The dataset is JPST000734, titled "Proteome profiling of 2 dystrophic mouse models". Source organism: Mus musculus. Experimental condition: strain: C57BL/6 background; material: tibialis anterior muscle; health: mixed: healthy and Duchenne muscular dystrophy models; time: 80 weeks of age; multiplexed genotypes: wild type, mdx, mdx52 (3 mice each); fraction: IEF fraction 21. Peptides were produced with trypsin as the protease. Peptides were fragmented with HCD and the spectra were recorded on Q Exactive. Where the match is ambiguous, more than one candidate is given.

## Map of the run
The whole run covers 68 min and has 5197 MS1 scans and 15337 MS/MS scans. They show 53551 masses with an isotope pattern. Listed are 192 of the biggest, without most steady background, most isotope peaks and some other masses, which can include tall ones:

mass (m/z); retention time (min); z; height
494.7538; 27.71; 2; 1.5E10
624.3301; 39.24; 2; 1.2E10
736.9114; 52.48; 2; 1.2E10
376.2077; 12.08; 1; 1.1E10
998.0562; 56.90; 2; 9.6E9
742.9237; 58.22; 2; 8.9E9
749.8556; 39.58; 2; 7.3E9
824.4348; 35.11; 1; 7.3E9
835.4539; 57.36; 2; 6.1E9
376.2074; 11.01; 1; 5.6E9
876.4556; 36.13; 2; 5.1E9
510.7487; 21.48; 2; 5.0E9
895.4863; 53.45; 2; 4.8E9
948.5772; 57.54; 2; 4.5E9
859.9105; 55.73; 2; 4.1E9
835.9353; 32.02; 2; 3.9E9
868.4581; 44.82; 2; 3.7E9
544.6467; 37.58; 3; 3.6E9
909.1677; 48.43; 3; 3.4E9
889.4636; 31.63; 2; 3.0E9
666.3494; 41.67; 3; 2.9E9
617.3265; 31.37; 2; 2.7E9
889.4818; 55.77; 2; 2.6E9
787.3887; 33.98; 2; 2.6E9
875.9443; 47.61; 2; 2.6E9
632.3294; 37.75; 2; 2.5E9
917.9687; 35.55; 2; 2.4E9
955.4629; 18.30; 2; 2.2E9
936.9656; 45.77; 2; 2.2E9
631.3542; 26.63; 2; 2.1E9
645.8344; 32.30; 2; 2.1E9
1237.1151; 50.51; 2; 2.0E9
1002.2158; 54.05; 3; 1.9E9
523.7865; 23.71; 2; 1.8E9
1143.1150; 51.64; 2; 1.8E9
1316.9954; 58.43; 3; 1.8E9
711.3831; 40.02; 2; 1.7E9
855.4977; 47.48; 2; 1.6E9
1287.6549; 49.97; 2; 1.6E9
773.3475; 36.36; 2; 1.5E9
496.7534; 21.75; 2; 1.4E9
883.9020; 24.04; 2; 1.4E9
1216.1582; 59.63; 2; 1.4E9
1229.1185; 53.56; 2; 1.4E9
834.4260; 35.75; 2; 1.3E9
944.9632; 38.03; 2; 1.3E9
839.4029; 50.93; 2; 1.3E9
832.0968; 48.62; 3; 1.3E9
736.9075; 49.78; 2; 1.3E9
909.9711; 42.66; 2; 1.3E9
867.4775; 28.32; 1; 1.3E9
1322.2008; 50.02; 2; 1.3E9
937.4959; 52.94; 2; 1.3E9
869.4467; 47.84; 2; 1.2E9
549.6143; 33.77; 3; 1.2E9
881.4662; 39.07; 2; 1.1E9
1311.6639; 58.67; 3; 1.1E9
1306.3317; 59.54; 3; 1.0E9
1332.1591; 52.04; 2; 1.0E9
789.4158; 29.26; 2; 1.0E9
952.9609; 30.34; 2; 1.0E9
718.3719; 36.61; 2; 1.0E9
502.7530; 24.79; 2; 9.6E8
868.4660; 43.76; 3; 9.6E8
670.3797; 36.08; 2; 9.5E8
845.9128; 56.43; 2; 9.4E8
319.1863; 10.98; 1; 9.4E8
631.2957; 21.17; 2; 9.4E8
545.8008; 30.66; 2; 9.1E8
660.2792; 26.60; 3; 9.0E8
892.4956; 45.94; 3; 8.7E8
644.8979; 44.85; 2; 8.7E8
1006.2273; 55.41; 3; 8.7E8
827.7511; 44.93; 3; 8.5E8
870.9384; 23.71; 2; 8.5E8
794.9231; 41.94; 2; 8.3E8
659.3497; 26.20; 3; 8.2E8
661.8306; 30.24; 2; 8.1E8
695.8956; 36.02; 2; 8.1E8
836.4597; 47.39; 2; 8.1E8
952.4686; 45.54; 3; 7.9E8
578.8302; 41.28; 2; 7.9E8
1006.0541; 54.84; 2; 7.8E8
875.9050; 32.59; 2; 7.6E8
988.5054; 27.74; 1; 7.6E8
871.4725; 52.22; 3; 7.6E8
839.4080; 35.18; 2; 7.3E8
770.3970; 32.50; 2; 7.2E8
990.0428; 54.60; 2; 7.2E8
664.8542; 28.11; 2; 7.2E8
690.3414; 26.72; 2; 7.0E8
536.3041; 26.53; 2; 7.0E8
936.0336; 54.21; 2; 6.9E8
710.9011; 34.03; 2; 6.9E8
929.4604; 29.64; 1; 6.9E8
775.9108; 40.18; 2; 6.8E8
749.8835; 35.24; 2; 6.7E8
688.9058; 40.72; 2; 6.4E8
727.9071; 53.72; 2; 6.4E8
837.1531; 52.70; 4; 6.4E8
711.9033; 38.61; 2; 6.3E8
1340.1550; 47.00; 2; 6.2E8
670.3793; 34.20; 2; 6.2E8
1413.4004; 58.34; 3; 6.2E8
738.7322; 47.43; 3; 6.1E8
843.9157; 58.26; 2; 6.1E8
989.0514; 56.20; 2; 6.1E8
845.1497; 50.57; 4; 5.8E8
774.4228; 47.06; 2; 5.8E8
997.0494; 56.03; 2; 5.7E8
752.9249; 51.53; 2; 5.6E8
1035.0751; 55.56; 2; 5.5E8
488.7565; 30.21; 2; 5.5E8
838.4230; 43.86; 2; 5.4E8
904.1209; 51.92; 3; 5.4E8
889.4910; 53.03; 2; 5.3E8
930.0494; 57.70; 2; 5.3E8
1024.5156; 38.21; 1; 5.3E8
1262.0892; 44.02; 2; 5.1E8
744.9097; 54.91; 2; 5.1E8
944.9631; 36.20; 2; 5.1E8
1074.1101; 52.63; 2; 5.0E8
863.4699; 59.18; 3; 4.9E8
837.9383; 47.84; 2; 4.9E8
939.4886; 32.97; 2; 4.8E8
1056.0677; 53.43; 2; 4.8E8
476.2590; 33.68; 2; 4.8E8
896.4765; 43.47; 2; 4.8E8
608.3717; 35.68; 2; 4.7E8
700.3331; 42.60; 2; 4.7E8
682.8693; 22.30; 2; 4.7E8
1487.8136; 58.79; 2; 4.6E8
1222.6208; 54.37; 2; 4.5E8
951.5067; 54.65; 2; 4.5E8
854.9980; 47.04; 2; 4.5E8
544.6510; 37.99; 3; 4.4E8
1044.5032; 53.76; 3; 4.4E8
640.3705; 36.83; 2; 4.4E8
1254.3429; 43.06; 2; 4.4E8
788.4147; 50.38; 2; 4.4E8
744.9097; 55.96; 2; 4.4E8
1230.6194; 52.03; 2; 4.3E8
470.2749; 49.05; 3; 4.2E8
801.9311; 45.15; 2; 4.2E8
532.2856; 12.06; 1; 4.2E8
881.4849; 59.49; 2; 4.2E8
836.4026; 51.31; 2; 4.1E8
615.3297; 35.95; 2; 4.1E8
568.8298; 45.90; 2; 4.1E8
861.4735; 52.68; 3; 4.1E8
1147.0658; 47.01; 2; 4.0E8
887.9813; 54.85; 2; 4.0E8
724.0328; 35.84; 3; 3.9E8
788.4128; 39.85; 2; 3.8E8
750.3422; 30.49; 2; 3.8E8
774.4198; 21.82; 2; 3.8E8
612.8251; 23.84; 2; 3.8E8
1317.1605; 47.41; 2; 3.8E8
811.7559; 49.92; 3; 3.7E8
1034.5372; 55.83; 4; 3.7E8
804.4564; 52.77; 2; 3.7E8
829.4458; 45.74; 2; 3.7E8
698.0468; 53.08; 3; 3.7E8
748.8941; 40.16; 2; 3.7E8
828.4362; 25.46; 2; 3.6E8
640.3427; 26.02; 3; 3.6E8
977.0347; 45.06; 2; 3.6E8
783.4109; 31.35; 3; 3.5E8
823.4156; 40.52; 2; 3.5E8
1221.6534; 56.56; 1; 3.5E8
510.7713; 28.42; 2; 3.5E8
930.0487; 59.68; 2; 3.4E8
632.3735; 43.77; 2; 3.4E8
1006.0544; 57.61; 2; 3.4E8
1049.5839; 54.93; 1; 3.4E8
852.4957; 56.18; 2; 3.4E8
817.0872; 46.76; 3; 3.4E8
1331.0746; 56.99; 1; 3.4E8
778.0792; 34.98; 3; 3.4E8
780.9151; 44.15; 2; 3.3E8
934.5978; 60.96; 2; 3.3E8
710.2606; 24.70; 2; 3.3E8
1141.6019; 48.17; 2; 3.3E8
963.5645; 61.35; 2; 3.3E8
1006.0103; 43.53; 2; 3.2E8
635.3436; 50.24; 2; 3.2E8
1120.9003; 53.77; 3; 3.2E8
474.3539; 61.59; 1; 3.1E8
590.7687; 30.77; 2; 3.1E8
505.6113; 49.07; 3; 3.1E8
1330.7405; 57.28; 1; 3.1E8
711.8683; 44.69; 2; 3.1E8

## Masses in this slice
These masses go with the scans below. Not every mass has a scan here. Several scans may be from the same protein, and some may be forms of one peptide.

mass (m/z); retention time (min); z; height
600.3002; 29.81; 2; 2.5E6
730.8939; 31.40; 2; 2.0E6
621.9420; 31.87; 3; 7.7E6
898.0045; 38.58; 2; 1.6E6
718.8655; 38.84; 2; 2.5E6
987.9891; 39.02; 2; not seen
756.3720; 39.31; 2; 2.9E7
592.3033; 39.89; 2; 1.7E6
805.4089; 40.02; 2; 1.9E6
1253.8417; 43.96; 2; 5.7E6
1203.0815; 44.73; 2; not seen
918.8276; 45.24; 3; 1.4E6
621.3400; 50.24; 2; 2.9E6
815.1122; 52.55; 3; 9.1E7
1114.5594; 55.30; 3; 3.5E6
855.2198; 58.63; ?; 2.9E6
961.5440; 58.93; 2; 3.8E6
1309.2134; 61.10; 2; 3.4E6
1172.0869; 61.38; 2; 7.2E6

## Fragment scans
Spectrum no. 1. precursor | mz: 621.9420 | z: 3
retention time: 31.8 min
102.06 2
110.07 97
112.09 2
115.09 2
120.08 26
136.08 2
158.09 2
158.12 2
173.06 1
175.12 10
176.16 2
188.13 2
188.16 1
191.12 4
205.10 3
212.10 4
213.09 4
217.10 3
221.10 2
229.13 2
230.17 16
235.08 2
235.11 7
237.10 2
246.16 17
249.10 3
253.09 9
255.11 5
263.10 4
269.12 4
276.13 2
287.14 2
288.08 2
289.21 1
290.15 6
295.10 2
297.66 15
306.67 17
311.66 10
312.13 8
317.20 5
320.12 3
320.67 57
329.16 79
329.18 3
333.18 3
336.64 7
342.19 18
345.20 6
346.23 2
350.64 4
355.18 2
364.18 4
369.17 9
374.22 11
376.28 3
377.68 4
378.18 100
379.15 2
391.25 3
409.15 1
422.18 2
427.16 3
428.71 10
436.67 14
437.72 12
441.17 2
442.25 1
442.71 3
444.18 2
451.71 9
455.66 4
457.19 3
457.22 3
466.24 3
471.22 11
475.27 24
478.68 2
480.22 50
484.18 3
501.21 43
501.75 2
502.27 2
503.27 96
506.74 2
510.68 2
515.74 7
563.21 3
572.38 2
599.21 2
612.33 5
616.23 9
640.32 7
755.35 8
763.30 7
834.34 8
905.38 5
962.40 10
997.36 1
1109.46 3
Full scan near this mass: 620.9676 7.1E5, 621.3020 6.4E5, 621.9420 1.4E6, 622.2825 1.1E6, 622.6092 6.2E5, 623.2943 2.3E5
Peptide candidates:
1. (tmt)-SGEHDFGAAFDGDGD(-h2o)R (0.85)
Assignments: y1 175.12, y3 329.16, y4 444.18, y5 501.21, y6 616.23, y7 763.30, y8 834.34, y9 905.38, y10 962.40, y11 1109.46, b1 317.20, b2 374.22, b3 503.27, b4 640.32, b4++ 320.67, b5 755.35, b5++ 378.18, b6++ 451.71, b7++ 480.22, b8++ 515.74, y1-NH3 158.09, y2-NH3 255.11, y3-NH3 312.13, y4-NH3 427.16, y5-NH3 484.18, y6-NH3 599.21, b4-H2O++ 311.66, b5-H2O++ 369.17, b6-H2O++ 442.71, b7-H2O++ 471.22, b8-H2O++ 506.74, a1 289.21, a2 346.23, a3 475.27, a4 612.33, internal-DG 173.06, internal-FG 205.10, internal-DF-CO 235.11, internal-HD 253.09, internal-DF 263.10, internal-FGA 276.13, internal-DGD 288.08, internal-DFG 320.12, imm(E) 102.06, imm(H) 110.07, imm(R-NH3) 112.09, imm(F) 120.08, whole tag 230.17

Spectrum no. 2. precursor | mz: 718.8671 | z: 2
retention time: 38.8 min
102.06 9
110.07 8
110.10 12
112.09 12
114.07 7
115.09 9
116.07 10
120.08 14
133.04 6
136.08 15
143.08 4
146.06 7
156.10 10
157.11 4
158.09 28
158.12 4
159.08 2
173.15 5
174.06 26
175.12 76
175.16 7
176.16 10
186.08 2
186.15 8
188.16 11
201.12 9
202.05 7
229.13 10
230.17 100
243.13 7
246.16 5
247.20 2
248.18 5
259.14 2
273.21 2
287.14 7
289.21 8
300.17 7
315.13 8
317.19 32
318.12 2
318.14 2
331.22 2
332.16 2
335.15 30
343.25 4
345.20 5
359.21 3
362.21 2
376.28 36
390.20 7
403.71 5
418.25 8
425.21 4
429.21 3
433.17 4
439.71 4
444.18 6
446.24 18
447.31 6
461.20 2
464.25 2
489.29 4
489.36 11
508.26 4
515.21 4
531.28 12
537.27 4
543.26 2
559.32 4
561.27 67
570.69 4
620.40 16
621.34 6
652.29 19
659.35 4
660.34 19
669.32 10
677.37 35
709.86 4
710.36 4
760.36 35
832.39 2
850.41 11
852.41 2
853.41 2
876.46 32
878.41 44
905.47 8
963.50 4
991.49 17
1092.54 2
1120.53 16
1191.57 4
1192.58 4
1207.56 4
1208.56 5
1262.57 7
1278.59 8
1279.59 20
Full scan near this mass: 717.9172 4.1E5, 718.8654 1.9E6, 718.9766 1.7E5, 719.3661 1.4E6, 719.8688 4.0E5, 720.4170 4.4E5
Peptide candidates:
1. (tmt)-SEDVW(diox)LEAAR (0.90)
Assignments: y1 175.12, y2 246.16, y3 317.19, y5 559.32, y7 876.46, b2 446.24, b3 561.27, b4 660.34, b5 878.41, b6 991.49, b7 1120.53, b8 1191.57, y1-H2O 157.11, y1-NH3 158.09, y2-NH3 229.13, y3-NH3 300.17, y4-NH3 429.21, y6-NH3 760.36, b3-H2O 543.26, a1 289.21, a2 418.25, a5 850.41, a6 963.50, a7 1092.54, precursor-H2O++ 709.86, internal-DVW(diox) 433.17, internal-W(diox)LE 461.20, imm(E) 102.06, imm(R-NH3) 112.09, whole tag 230.17, precursor-H2O++ M+1 710.36, b8 M+1 1192.58

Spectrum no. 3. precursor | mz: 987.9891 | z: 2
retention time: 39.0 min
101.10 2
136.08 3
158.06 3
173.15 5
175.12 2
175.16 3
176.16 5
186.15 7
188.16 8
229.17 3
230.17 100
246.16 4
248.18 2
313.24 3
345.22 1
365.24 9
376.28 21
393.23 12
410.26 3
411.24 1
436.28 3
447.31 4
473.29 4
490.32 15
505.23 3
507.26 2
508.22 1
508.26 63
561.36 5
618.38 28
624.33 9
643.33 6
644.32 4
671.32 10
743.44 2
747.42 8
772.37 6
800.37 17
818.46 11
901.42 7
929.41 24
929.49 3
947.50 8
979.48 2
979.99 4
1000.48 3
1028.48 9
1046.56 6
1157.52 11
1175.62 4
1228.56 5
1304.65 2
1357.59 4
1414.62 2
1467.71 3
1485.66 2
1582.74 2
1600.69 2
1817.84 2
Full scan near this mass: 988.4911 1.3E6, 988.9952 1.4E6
Peptide candidates:
1. (tmt)-YDYEEVEAEGANK(tmt) (0.99)
Assignments: y1 376.28, y2 490.32, y3 561.36, y4 618.38, y5 747.42, y6 818.46, y7 947.50, y8 1046.56, y9 1175.62, y10 1304.65, y11 1467.71, y12 1582.74, b1 393.23, b2 508.26, b3 671.32, b4 800.37, b5 929.41, b6 1028.48, b7 1157.52, b8 1228.56, b9 1357.59, b10 1414.62, b11 1485.66, y2-NH3 473.29, y7-H2O 929.49, y10-NH3++ 644.32, a1 365.24, a3 643.33, a4 772.37, a5 901.42, a6 1000.48, precursor-NH3++ 979.48, imm(Y) 136.08, whole tag 230.17, precursor-NH3++ M+1 979.99

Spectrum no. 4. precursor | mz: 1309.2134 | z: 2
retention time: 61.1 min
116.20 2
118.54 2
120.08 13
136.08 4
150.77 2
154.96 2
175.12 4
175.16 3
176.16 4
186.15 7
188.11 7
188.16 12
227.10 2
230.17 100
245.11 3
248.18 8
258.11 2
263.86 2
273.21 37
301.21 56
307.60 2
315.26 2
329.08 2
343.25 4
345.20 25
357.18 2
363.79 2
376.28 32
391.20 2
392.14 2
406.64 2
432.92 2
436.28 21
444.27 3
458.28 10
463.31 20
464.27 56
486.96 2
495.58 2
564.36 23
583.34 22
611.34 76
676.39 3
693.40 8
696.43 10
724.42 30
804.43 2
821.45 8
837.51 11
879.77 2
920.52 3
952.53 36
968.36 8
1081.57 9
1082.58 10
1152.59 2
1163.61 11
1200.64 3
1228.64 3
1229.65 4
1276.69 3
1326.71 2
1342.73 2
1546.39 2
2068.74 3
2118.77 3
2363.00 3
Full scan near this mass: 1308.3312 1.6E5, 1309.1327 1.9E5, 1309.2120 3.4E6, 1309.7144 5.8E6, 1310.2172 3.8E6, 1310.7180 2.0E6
Peptide candidates:
1. (tmt)-AYFILDEFLLGGEVQETSK(tmt) (0.99)
Assignments: y1 376.28, y2 463.31, y3 564.36, y4 693.40, y5 821.45, y6 920.52, y9 1163.61, y10 1276.69, b1 301.21, b2 464.27, b3 611.34, b4 724.42, b5 837.51, b6 952.53, b7 1081.57, b8 1228.64, y5-NH3 804.43, a1 273.21, a2 436.28, a3 583.34, a4 696.43, a8 1200.64, internal-QE 258.11, internal-EVQ 357.18, internal-DEF 392.14, imm(F) 120.08, imm(Y) 136.08, whole tag 230.17, b7 M+1 1082.58, b8 M+1 1229.65

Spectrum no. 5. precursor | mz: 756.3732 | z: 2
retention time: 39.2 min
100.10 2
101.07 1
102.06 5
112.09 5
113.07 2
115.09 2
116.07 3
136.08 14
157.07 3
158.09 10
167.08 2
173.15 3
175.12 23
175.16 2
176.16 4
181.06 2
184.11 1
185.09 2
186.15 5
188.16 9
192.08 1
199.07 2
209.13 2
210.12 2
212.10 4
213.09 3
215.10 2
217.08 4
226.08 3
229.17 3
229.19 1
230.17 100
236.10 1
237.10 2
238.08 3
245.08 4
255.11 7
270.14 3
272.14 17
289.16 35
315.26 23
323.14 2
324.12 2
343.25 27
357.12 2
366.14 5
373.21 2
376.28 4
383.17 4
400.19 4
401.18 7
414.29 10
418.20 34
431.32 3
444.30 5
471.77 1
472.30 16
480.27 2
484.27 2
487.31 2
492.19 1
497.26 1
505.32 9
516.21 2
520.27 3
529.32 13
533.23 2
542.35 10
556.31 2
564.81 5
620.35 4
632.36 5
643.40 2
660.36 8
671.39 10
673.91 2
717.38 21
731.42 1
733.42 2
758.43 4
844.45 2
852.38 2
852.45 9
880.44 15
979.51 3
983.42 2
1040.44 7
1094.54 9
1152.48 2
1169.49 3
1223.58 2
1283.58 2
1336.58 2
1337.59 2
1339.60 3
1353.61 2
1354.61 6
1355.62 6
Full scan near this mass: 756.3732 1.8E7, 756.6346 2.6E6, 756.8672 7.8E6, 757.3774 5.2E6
Peptide candidates:
1. (tmt)-IEGMGYVDENR (0.99)
Assignments: y1 175.12, y2 289.16, y3 418.20, y4 533.23, y7 852.38, y8 983.42, y9 1040.44, y10 1169.49, b1 343.25, b2 472.30, b3 529.32, b4 660.36, b5 717.38, b6 880.44, b7 979.51, b8 1094.54, b9 1223.58, y1-NH3 158.09, y2-NH3 272.14, y3-H2O 400.19, y3-NH3 401.18, y4-NH3 516.21, a1 315.26, a2 444.30, a4 632.36, a6 852.45, internal-VD 215.10, internal-DE-CO 217.08, internal-DE 245.08, imm(E) 102.06, imm(R-NH3) 112.09, imm(Y) 136.08, whole tag 230.17

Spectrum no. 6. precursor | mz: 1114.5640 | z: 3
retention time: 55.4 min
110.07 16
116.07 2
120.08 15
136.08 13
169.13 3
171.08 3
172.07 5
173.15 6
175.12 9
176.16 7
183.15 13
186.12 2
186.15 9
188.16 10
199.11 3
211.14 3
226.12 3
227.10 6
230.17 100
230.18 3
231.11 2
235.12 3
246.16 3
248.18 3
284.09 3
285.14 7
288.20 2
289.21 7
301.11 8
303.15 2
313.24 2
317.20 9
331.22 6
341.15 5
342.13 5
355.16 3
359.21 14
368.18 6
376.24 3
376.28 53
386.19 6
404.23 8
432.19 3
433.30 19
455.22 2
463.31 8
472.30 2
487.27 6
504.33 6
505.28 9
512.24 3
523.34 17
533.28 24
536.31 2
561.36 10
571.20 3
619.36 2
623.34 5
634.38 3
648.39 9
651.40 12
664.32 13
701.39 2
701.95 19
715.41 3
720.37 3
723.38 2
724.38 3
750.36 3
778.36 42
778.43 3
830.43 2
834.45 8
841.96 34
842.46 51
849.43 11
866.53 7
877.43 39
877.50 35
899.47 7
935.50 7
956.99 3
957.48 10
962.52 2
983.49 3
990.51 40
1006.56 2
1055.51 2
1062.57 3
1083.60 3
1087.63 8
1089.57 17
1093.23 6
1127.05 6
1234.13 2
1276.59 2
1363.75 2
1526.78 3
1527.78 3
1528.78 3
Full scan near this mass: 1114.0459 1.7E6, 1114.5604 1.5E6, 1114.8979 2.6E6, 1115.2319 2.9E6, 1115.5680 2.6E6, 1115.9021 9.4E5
Peptide candidates:
1. (tmt)-SSEMNVLVPQDDDYREFPIPEQFK(tmt) (0.99)
Assignments: y1 376.28, y2 523.34, y3 651.40, y5 877.50, y7 1087.63, y9 1363.75, y11++ 841.96, y12++ 899.47, y13++ 956.99, y16++ 1127.05, b1 317.20, b2 404.23, b3 533.28, b4 664.32, b5 778.36, b6 877.43, b7 990.51, b8 1089.57, y3-NH3 634.38, a1 289.21, a2 376.24, a3 505.28, a5 750.36, a6 849.43, a7 962.52, internal-PI-CO 183.15, internal-PE-CO 199.11, internal-PI 211.14, internal-PQ 226.12, internal-PE 227.10, internal-PQD 341.15, internal-PEQ 355.16, internal-PQDDD 571.20, imm(F) 120.08, imm(Y) 136.08, whole tag 230.17, y11++ M+1 842.46

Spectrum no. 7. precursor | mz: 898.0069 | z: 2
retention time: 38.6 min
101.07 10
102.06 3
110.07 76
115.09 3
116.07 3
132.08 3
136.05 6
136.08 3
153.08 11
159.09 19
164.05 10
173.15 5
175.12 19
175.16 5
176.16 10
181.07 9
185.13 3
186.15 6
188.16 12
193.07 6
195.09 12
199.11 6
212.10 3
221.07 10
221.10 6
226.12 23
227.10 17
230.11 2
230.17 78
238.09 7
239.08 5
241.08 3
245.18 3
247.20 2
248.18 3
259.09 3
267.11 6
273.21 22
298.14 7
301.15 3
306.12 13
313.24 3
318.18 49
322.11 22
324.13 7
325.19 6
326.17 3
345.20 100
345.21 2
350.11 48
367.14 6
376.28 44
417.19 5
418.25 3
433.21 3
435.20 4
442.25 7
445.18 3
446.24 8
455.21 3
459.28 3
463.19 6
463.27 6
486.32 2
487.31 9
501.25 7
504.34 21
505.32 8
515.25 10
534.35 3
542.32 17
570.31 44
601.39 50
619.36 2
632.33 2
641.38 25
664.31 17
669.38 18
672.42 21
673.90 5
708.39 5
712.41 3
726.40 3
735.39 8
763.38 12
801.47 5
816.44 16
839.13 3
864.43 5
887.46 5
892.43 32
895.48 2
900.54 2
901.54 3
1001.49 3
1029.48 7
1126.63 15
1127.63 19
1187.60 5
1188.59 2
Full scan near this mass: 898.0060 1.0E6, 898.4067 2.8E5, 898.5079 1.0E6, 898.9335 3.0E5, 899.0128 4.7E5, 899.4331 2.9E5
Peptide candidates:
1. (tmt)-DPQVPEVEAPQK(tmt) (0.99)
Assignments: y1 376.28, y2 504.34, y3 601.39, y4 672.42, y5 801.47, y6 900.54, y8 1126.63, b1 345.20, b2 442.25, b3 570.31, b4 669.38, b6 895.48, y2-H2O 486.32, y2-NH3 487.31, a3 542.32, a4 641.38, internal-EAP 298.14, internal-PQV 325.19, internal-VPE 326.17, internal-PEVE 455.21, imm(Q) 101.07, imm(E) 102.06, whole tag 230.17, y6 M+1 901.54, y8 M+1 1127.63

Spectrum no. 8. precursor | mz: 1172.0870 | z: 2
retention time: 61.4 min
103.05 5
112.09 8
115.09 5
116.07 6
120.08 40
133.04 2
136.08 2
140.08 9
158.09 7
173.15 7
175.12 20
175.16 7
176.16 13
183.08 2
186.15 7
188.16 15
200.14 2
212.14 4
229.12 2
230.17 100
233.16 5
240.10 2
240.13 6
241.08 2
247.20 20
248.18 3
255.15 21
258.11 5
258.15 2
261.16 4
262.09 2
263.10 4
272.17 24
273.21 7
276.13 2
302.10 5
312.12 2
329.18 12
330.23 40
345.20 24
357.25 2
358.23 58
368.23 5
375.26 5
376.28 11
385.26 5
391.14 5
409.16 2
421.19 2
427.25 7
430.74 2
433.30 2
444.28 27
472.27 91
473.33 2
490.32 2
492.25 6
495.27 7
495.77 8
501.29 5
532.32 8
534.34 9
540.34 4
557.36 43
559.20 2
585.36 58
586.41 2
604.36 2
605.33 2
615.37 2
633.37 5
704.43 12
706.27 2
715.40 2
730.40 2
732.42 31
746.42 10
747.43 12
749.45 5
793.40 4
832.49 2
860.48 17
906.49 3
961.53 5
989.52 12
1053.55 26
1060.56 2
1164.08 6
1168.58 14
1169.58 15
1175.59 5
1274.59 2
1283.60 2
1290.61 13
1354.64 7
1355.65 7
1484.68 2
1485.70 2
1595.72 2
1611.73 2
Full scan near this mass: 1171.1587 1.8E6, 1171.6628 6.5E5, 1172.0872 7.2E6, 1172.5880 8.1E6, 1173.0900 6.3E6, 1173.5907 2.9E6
Peptide candidates:
1. (tmt)-QNLFQEADDFLC(cam)TFLPR (0.99)
Assignments: y1 175.12, y2 272.17, y3 385.26, y4 532.32, y5 633.37, y6 793.40, y7 906.49, y8 1053.55, y9 1168.58, y10 1283.60, y11 1354.64, b1 358.23, b2 472.27, b3 585.36, b4 732.42, b5 860.48, b6 989.52, b7 1060.56, b8 1175.59, b9 1290.61, y1-NH3 158.09, y2-NH3 255.15, y3-NH3 368.23, b4-NH3 715.40, a1 330.23, a2 444.28, a3 557.36, a4 704.43, a5 832.49, a6 961.53, internal-LF-CO 233.16, internal-QE-H2O 240.10, internal-QE 258.11, internal-LF 261.16, internal-C(cam)T 262.09, internal-DF 263.10, internal-FQ 276.13, internal-ADD 302.10, internal-C(cam)TF-H2O 391.14, internal-C(cam)TF 409.16, internal-FLC(cam) 421.19, imm(R-NH3) 112.09, imm(F) 120.08, imm(C(cam)) 133.04, whole tag 230.17, y9 M+1 1169.58, y11 M+1 1355.65

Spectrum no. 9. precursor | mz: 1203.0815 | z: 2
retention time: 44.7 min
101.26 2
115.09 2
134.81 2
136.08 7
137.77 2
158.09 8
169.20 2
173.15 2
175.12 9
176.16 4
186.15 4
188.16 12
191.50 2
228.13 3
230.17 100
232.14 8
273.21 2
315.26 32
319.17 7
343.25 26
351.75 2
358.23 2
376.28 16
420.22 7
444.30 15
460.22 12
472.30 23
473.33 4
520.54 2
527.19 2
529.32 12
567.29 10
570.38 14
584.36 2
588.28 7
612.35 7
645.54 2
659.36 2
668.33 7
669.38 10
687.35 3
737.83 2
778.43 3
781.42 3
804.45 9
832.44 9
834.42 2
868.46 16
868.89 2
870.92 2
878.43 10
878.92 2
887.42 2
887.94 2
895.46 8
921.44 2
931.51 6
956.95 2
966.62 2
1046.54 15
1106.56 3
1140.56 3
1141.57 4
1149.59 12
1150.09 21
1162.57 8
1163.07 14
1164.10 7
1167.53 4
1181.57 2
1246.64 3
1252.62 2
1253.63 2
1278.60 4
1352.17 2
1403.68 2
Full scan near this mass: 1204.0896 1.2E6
Compared with scan 5, this peptide measures about 893.42 Da heavier. Recurring here: that scan's b1, b2, b3 and y1.
Peptide candidates:
1. (tmt)-IEGM(ox)GYVDEN(deam)RNITFTSGR (0.80)
2. (tmt)-IEGM(ox)GYVDENRN(deam)ITFTSGR (0.10)
Assignments under the best match: y1 175.12, y2 232.14, y3 319.17, y4 420.22, y5 567.29, y6 668.33, y7 781.42, y8 895.46, b1 343.25, b2 472.30, b3 529.32, y1-NH3 158.09, y11-NH3 1278.60, b4-CH4SO 612.35, b5-CH4SO 669.38, b6-CH4SO 832.44, b6-H2O 878.43, b7-CH4SO 931.51, b8-CH4SO 1046.54, a1 315.26, a2 444.30, imm(Y) 136.08, whole tag 230.17

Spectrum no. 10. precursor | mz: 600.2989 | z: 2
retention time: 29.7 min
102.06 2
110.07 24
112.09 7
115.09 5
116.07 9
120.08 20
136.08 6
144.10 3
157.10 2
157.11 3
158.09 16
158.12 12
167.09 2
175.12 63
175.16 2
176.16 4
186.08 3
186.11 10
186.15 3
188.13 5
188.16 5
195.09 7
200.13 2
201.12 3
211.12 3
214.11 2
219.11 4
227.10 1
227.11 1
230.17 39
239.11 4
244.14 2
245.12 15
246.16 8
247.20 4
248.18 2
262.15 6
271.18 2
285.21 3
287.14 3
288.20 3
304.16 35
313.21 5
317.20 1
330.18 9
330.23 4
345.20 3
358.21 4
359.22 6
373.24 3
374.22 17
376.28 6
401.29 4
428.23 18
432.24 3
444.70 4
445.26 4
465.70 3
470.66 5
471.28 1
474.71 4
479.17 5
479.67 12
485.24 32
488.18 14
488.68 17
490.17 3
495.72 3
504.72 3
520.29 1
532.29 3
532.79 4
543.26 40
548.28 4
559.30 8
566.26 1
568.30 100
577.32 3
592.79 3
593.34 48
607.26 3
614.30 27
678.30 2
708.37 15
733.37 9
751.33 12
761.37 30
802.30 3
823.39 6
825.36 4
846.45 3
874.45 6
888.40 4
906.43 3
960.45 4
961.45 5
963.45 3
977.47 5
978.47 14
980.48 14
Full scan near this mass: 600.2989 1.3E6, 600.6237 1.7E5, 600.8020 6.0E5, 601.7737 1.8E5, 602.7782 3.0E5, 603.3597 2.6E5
Peptide candidates:
1. (tmt)-M(ox)DDAFISR (0.99)
Assignments: y1 175.12, y2 262.15, y5 593.34, y6 708.37, y7 823.39, b3 607.26, b4 678.30, b5 825.36, y1-H2O 157.11, y1-NH3 158.09, y2-H2O 244.14, y2-NH3 245.12, y3-NH3 358.21, b2-CH4SO 428.23, b3-CH4SO 543.26, b4-CH4SO 614.30, b5-CH4SO 761.37, b6-CH4SO 874.45, precursor-CH4SO++ 568.30, imm(R-NH3) 112.09, imm(F) 120.08, whole tag 230.17

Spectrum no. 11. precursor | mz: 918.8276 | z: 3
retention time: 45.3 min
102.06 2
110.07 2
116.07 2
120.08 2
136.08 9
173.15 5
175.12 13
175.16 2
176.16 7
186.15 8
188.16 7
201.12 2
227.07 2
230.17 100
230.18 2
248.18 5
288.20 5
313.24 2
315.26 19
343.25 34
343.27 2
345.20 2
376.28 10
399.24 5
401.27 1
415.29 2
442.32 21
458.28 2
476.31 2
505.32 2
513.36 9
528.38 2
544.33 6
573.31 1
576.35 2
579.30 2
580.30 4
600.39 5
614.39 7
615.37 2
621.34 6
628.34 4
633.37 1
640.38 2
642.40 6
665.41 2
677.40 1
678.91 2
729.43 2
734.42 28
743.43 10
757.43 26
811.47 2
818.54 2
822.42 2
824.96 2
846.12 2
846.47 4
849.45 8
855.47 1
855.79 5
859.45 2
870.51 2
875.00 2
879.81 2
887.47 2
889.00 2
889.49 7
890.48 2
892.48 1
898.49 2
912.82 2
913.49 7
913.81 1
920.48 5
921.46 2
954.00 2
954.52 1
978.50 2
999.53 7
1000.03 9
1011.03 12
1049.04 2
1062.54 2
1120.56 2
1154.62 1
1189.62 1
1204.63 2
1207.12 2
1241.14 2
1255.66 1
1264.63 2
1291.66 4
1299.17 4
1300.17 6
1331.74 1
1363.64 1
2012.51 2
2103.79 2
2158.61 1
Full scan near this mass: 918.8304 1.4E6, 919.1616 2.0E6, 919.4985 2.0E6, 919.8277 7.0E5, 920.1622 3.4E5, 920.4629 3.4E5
Peptide candidates:
1. (tmt)-LVAEN(deam)LK(tmt)EEYQEDGK(tmt)EAT (0.99)
Assignments: y4 677.40, y5 734.42, y6 849.45, y7 978.50, y13++ 999.53, b1 343.25, b2 442.32, b3 513.36, b4 642.40, b5 757.43, b6 870.51, b7++ 614.39, b8++ 678.91, b9++ 743.43, b10++ 824.96, b11++ 889.00, b13++ 1011.03, y1-H2O 102.06, a1 315.26, a5 729.43, precursor-H2O+++ 912.82, internal-GK(tmt)E 544.33, internal-LK(tmt)E 600.39, internal-GK(tmt)EA 615.37, imm(Y) 136.08, whole tag 230.17, y13++ M+1 1000.03

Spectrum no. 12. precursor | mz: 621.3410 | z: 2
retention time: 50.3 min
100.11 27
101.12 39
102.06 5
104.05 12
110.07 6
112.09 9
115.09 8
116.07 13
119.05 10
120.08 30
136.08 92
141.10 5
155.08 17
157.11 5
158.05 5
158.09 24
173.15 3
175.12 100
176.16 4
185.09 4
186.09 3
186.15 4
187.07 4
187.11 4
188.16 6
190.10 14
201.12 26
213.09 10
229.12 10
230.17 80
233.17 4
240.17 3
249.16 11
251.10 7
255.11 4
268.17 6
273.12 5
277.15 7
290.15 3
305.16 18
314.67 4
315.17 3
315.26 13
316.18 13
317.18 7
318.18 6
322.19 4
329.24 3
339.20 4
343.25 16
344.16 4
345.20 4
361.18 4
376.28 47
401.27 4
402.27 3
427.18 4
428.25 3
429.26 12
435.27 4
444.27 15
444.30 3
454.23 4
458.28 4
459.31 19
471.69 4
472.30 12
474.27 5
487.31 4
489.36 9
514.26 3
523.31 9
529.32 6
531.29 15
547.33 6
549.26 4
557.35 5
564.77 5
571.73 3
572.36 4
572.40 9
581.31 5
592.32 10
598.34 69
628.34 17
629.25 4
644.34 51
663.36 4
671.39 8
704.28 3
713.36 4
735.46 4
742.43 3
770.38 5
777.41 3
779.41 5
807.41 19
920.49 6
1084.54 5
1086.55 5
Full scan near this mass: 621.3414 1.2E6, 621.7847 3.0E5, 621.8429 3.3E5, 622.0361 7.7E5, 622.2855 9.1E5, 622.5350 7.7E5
Peptide candidates:
1. (tmt)-LEGN(deam)YLFR (0.99)
Assignments: y1 175.12, y2 322.19, y3 435.27, y4 598.34, y5 713.36, y6 770.38, b1 343.25, b2 472.30, b3 529.32, b4 644.34, b5 807.41, b6 920.49, y1-H2O 157.11, y1-NH3 158.09, y2-NH3 305.16, y4-NH3 581.31, a1 315.26, a2 444.30, a5 779.41, internal-EG 187.07, internal-YL-CO 249.16, internal-YL 277.15, imm(E) 102.06, imm(R-NH3) 112.09, imm(F) 120.08, imm(Y) 136.08, whole tag 230.17

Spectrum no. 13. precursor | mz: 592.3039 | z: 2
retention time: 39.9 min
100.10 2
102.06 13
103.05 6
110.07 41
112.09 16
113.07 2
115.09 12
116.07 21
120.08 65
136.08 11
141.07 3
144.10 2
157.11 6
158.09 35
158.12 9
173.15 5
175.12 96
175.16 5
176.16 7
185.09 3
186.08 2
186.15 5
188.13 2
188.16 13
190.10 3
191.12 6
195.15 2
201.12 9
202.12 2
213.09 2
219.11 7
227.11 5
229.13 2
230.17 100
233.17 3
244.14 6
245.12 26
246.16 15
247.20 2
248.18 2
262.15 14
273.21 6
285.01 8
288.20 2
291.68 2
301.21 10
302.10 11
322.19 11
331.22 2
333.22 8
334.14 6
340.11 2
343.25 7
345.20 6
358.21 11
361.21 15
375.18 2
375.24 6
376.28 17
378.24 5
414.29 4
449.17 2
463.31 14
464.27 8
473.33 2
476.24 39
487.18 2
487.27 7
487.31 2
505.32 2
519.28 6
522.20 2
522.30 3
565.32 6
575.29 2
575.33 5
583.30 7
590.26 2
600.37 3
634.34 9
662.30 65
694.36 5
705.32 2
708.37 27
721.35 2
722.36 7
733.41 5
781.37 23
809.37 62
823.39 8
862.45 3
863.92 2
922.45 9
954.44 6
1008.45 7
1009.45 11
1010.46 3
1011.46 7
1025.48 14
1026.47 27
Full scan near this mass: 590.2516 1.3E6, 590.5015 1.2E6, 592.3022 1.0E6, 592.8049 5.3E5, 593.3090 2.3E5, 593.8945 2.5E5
Against scan 10, this peptide measures about 15.99 Da lighter. Recurring here: that scan's y1, y2, y6 and y7. Shifted by that mass: that scan's b4 to 662.30, b5 to 809.37.
Peptide candidates:
1. (tmt)-MDDAFISR (0.99)
Assignments: y1 175.12, y2 262.15, y3 375.24, y4 522.30, y6 708.37, y7 823.39, b1 361.21, b2 476.24, b4 662.30, b5 809.37, b6 922.45, y1-H2O 157.11, y1-NH3 158.09, y2-H2O 244.14, y2-NH3 245.12, y3-NH3 358.21, y5-H2O 575.33, a1 333.22, a5 781.37, precursor-H2O++ 583.30, internal-AF-CO 191.12, internal-IS 201.12, internal-AF 219.11, internal-DDA 302.10, internal-DAF 334.14, internal-DDAF 449.17, imm(R-NH3) 112.09, imm(F) 120.08, whole tag 230.17

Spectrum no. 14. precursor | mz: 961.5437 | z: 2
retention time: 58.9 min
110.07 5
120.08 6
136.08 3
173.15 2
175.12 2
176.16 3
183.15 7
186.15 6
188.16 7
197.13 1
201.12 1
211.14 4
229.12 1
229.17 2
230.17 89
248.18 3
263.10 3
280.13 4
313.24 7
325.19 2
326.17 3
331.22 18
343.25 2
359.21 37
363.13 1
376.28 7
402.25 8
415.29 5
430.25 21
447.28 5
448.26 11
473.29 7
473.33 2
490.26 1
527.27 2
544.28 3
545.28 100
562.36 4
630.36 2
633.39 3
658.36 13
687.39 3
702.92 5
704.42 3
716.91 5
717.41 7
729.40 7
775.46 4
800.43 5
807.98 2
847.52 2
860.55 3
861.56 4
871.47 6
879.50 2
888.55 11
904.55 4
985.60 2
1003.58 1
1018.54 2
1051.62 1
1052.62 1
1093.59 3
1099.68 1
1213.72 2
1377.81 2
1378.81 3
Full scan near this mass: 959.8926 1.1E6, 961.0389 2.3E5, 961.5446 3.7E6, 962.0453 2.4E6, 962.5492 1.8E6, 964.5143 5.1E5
Peptide candidates:
1. (tmt)-EAN(deam)LAAAFGK(tmt)PINF (0.99)
Assignments: y2 280.13, y4 490.26, y5 847.52, y6 904.55, y7 1051.62, y11 1377.81, b1 359.21, b2 430.25, b3 545.28, b4 658.36, b5 729.40, b6 800.43, b7 871.47, b8 1018.54, b10++ 716.91, y2-NH3 263.10, b3-H2O 527.27, a1 331.22, a2 402.25, a4 630.36, internal-PI-CO 183.15, internal-N(deam)L-CO 201.12, internal-PI 211.14, internal-N(deam)L 229.12, internal-PIN 325.19, internal-GK(tmt) 415.29, internal-FGK(tmt) 562.36, internal-AFGK(tmt) 633.39, imm(F) 120.08, whole tag 230.17, b10++ M+1 717.41, y7 M+1 1052.62, y11 M+1 1378.81

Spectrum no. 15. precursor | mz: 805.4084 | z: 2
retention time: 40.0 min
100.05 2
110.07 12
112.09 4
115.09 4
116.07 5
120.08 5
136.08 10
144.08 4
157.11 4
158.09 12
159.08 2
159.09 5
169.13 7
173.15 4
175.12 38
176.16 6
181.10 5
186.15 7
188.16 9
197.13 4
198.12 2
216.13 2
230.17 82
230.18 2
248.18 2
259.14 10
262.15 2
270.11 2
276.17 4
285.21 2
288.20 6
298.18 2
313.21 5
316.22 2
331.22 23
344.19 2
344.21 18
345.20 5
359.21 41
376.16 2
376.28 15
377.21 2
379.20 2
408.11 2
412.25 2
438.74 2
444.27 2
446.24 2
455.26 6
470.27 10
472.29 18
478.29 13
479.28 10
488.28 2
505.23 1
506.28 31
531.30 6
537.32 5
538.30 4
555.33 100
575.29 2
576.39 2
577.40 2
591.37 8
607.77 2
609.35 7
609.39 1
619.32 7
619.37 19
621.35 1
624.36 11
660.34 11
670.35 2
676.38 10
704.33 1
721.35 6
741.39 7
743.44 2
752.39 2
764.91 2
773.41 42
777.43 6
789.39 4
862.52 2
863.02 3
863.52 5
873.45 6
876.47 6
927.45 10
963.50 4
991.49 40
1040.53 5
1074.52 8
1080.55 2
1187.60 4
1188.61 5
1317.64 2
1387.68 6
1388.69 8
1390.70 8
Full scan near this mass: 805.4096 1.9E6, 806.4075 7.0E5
Peptide candidates:
1. (tmt)-EFLGEADM(ox)PVTR (0.99)
Assignments: y1 175.12, y2 276.17, y4 472.29, y5 619.32, b1 359.21, b2 506.28, b3 619.37, b4 676.38, b6 876.47, b7 991.49, y1-H2O 157.11, y1-NH3 158.09, y2-NH3 259.14, y4-NH3 455.26, y5-CH4SO 555.33, y6-CH4SO 670.35, y7-CH4SO 741.39, y9-CH4SO 927.45, y10-CH4SO 1040.53, y11-CH4SO 1187.60, a1 331.22, a2 478.29, a3 591.37, a7 963.50, precursor-CH4SO++ 773.41, internal-PVT 298.18, imm(R-NH3) 112.09, imm(F) 120.08, whole tag 230.17, y11-CH4SO M+1 1188.61

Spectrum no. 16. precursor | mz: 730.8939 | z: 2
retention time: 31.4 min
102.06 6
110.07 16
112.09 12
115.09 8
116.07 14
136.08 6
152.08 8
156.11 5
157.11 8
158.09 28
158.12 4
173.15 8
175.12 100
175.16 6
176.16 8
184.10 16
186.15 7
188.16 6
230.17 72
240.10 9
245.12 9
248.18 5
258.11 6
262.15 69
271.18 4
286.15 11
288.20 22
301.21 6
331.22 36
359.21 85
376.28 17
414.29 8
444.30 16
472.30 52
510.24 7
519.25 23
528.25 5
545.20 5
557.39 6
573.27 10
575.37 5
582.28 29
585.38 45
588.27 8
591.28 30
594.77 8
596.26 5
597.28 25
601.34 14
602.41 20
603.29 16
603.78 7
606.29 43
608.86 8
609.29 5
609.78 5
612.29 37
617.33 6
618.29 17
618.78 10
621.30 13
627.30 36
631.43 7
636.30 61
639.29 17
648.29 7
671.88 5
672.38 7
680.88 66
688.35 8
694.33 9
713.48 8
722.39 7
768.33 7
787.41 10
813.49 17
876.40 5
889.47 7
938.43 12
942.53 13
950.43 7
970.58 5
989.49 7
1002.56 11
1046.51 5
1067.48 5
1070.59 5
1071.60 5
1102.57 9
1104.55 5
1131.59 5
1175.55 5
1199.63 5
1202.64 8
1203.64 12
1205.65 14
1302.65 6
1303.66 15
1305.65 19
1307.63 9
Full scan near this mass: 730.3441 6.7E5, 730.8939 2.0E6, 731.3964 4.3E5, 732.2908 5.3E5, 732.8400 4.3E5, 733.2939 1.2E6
Peptide candidates:
1. (tmt)-EILK(succ)EQESR (0.90)
Assignments: y1 175.12, y2 262.15, y4 519.25, y5 648.29, y6 876.40, y7 989.49, y8 1102.57, b1 359.21, b2 472.30, b3 585.38, b4 813.49, b5 942.53, b6 1070.59, b7 1199.63, y1-H2O 157.11, y1-NH3 158.09, y2-NH3 245.12, a1 331.22, a2 444.30, a3 557.39, imm(E) 102.06, imm(R-NH3) 112.09, whole tag 230.17, b6 M+1 1071.60

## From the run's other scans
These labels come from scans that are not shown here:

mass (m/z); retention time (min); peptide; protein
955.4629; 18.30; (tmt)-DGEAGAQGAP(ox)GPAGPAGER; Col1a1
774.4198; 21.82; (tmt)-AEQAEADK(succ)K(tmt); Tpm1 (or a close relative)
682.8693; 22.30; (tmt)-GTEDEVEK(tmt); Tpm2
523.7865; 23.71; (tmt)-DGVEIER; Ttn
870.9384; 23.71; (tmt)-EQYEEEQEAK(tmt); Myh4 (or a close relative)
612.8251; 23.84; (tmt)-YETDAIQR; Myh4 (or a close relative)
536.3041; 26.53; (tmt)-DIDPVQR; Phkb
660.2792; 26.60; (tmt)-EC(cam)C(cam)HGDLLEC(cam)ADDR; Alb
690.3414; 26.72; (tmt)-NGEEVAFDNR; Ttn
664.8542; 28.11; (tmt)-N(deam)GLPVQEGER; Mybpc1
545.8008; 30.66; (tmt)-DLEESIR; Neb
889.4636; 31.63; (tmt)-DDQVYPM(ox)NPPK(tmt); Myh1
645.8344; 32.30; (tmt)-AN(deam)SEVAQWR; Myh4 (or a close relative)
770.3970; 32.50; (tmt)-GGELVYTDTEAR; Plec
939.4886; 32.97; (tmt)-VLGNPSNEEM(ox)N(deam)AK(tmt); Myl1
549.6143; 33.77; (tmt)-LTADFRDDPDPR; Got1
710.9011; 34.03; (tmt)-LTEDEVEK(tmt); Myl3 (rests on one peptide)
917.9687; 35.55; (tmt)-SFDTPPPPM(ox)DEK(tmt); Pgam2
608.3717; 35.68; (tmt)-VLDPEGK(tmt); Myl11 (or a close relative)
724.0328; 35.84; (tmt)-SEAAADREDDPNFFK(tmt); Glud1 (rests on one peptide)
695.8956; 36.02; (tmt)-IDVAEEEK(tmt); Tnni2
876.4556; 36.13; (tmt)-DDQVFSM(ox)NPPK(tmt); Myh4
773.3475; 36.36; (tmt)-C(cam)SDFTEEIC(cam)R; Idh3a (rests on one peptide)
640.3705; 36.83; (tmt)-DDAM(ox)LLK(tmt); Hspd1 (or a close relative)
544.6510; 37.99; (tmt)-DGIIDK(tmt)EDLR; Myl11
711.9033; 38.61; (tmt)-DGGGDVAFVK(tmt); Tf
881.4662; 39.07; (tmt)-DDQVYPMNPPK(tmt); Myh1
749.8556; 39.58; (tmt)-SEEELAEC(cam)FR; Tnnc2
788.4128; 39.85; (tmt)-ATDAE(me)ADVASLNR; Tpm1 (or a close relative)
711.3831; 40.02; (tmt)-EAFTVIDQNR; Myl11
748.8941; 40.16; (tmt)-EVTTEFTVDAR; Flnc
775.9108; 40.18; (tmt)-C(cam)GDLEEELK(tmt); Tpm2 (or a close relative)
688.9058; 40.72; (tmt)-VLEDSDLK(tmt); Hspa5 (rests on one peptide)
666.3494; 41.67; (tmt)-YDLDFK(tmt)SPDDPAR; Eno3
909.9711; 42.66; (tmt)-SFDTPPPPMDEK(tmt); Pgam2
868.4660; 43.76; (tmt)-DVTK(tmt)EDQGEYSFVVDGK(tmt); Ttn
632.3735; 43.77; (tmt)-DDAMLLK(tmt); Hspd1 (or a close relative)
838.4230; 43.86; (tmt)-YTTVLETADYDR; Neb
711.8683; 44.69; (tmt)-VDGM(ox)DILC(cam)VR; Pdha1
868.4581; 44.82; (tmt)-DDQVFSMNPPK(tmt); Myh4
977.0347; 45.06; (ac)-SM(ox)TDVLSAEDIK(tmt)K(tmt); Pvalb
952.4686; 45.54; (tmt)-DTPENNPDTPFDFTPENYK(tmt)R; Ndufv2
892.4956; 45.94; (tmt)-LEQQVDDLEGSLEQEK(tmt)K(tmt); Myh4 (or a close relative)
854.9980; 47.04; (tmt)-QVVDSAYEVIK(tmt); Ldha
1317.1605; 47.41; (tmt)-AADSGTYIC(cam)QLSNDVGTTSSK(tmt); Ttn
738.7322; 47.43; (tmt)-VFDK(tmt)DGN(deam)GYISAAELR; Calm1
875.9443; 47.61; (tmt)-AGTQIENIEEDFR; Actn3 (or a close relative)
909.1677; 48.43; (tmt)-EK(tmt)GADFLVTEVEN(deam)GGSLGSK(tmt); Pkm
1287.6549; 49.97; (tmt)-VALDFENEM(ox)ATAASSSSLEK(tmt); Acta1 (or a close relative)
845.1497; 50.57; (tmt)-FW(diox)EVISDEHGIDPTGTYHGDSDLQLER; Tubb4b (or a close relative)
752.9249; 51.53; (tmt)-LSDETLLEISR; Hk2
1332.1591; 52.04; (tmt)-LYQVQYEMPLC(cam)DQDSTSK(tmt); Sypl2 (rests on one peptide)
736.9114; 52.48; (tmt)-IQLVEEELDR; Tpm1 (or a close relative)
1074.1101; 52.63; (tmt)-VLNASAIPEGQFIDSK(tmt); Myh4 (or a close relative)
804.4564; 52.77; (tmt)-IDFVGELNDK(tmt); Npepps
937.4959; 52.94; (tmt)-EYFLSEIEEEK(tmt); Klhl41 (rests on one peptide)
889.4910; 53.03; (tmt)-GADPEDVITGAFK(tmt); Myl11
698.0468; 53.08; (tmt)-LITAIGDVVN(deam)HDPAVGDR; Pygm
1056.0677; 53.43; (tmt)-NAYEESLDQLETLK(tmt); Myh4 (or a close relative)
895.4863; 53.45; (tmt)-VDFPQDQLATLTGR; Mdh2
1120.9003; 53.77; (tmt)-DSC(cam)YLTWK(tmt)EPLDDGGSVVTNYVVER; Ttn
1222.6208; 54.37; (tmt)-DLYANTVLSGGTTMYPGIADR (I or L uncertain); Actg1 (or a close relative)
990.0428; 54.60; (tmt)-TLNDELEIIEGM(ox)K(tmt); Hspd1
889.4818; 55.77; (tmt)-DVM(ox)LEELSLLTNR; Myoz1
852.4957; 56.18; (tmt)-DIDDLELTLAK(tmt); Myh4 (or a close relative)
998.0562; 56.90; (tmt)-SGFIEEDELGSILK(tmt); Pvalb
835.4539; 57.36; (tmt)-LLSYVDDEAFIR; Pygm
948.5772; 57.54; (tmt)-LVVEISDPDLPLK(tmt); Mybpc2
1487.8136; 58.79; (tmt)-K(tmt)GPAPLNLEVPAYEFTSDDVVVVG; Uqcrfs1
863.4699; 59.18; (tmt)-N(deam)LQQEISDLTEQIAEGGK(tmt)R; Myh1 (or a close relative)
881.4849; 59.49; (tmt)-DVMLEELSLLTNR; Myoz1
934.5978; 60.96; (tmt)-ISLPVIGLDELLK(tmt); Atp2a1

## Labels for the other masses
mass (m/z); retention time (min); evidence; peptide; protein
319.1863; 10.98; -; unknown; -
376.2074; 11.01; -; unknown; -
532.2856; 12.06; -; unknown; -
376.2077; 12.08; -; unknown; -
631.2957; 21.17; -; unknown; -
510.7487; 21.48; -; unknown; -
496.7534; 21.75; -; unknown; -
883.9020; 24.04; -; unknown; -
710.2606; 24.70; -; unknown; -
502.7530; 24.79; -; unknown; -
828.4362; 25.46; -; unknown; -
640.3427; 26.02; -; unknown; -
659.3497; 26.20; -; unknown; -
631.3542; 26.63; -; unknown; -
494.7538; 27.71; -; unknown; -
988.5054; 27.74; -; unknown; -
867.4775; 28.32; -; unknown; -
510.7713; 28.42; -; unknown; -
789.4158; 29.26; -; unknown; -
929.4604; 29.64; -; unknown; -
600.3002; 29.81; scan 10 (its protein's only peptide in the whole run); (tmt)-M(ox)DDAFISR; Parp4 (rests on one peptide)
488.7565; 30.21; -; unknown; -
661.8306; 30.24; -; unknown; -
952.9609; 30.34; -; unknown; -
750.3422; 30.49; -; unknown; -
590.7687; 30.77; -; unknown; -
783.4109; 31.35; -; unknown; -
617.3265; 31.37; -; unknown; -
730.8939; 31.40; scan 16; (tmt)-EILK(succ)EQESR; Park7
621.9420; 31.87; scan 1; (tmt)-SGEHDFGAAFDGDGD(-h2o)R; Pgm1
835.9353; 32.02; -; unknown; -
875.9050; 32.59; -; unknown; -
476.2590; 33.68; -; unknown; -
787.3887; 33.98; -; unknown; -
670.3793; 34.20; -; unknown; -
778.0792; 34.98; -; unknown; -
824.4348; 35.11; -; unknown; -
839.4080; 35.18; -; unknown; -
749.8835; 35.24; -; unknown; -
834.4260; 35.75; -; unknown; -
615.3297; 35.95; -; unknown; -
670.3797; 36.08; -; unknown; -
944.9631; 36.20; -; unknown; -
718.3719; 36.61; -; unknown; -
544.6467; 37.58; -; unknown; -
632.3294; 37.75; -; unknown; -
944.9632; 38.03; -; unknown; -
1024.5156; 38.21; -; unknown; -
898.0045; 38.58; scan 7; (tmt)-DPQVPEVEAPQK(tmt); Map4
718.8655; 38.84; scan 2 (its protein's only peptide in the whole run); (tmt)-SEDVW(diox)LEAAR; Prpf6 (rests on one peptide)
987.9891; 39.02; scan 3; (tmt)-YDYEEVEAEGANK(tmt); Pgm1
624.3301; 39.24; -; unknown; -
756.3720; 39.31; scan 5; (tmt)-IEGMGYVDENR; Map4
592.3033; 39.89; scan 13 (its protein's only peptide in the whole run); (tmt)-MDDAFISR; Parp4 (rests on one peptide)
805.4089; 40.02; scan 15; (tmt)-EFLGEADM(ox)PVTR; Cacna1s
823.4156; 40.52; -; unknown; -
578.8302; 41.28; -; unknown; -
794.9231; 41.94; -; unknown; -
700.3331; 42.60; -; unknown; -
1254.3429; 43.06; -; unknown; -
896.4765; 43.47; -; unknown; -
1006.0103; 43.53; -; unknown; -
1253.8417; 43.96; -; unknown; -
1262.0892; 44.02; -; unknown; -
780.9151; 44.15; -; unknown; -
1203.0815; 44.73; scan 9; (tmt)-IEGM(ox)GYVDEN(deam)RNITFTSGR (uncertain); Map4
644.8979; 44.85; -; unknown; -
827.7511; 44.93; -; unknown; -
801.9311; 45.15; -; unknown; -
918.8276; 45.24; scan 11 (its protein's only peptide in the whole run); (tmt)-LVAEN(deam)LK(tmt)EEYQEDGK(tmt)EAT; Ano10 (rests on one peptide)
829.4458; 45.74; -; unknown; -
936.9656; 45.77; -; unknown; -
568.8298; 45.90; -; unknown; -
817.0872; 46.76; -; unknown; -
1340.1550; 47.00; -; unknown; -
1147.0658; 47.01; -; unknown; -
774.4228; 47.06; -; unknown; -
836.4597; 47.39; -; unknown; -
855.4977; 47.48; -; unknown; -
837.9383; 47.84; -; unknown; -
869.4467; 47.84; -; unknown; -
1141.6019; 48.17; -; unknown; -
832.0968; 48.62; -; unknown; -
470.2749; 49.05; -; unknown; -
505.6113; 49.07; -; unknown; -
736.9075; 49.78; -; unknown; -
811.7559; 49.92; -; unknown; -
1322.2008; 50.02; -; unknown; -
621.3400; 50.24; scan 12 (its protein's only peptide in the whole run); (tmt)-LEGN(deam)YLFR; Lrrc20 (rests on one peptide)
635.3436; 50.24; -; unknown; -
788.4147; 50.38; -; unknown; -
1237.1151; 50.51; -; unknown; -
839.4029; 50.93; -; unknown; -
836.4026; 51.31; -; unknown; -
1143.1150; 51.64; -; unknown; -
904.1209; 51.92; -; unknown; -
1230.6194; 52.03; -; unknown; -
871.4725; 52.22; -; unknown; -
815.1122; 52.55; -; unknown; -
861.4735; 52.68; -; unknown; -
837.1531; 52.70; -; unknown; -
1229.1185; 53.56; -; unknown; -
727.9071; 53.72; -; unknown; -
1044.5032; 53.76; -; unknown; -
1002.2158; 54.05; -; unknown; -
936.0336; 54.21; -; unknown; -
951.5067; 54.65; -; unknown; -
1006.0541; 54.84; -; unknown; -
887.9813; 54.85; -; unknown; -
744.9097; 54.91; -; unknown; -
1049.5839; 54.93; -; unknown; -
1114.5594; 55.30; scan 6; (tmt)-SSEMNVLVPQDDDYREFPIPEQFK(tmt); Cap2
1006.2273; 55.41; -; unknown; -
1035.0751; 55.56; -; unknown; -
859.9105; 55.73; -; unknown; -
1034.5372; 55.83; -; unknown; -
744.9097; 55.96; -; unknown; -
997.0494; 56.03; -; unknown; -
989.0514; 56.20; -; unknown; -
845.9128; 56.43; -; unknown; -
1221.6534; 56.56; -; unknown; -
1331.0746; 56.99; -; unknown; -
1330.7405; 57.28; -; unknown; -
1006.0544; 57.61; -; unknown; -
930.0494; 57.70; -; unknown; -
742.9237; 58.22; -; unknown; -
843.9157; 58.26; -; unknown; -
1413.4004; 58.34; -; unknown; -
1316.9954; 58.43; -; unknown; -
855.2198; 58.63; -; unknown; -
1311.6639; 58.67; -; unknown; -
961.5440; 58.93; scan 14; (tmt)-EAN(deam)LAAAFGK(tmt)PINF; Dld
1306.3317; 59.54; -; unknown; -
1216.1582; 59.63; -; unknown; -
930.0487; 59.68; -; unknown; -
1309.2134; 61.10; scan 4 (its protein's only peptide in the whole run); (tmt)-AYFILDEFLLGGEVQETSK(tmt); Ap1s2 (rests on one peptide)
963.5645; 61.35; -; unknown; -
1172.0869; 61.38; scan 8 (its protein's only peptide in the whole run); (tmt)-QNLFQEADDFLC(cam)TFLPR; Psme2 (rests on one peptide)
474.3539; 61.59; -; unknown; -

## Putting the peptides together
- Scans 1 and 3: 2 peptides of Phosphoglucomutase-1 (Pgm1, Q9D0F9). These scans cover residues 278-293 and 428-440 of its 562 residues.
- Scans 5, 7 and 9: 3 peptides of Microtubule-associated protein (Map4, A0A0G2JFH2). These scans cover residues 721-739 and 1029-1040 of its 1441 residues.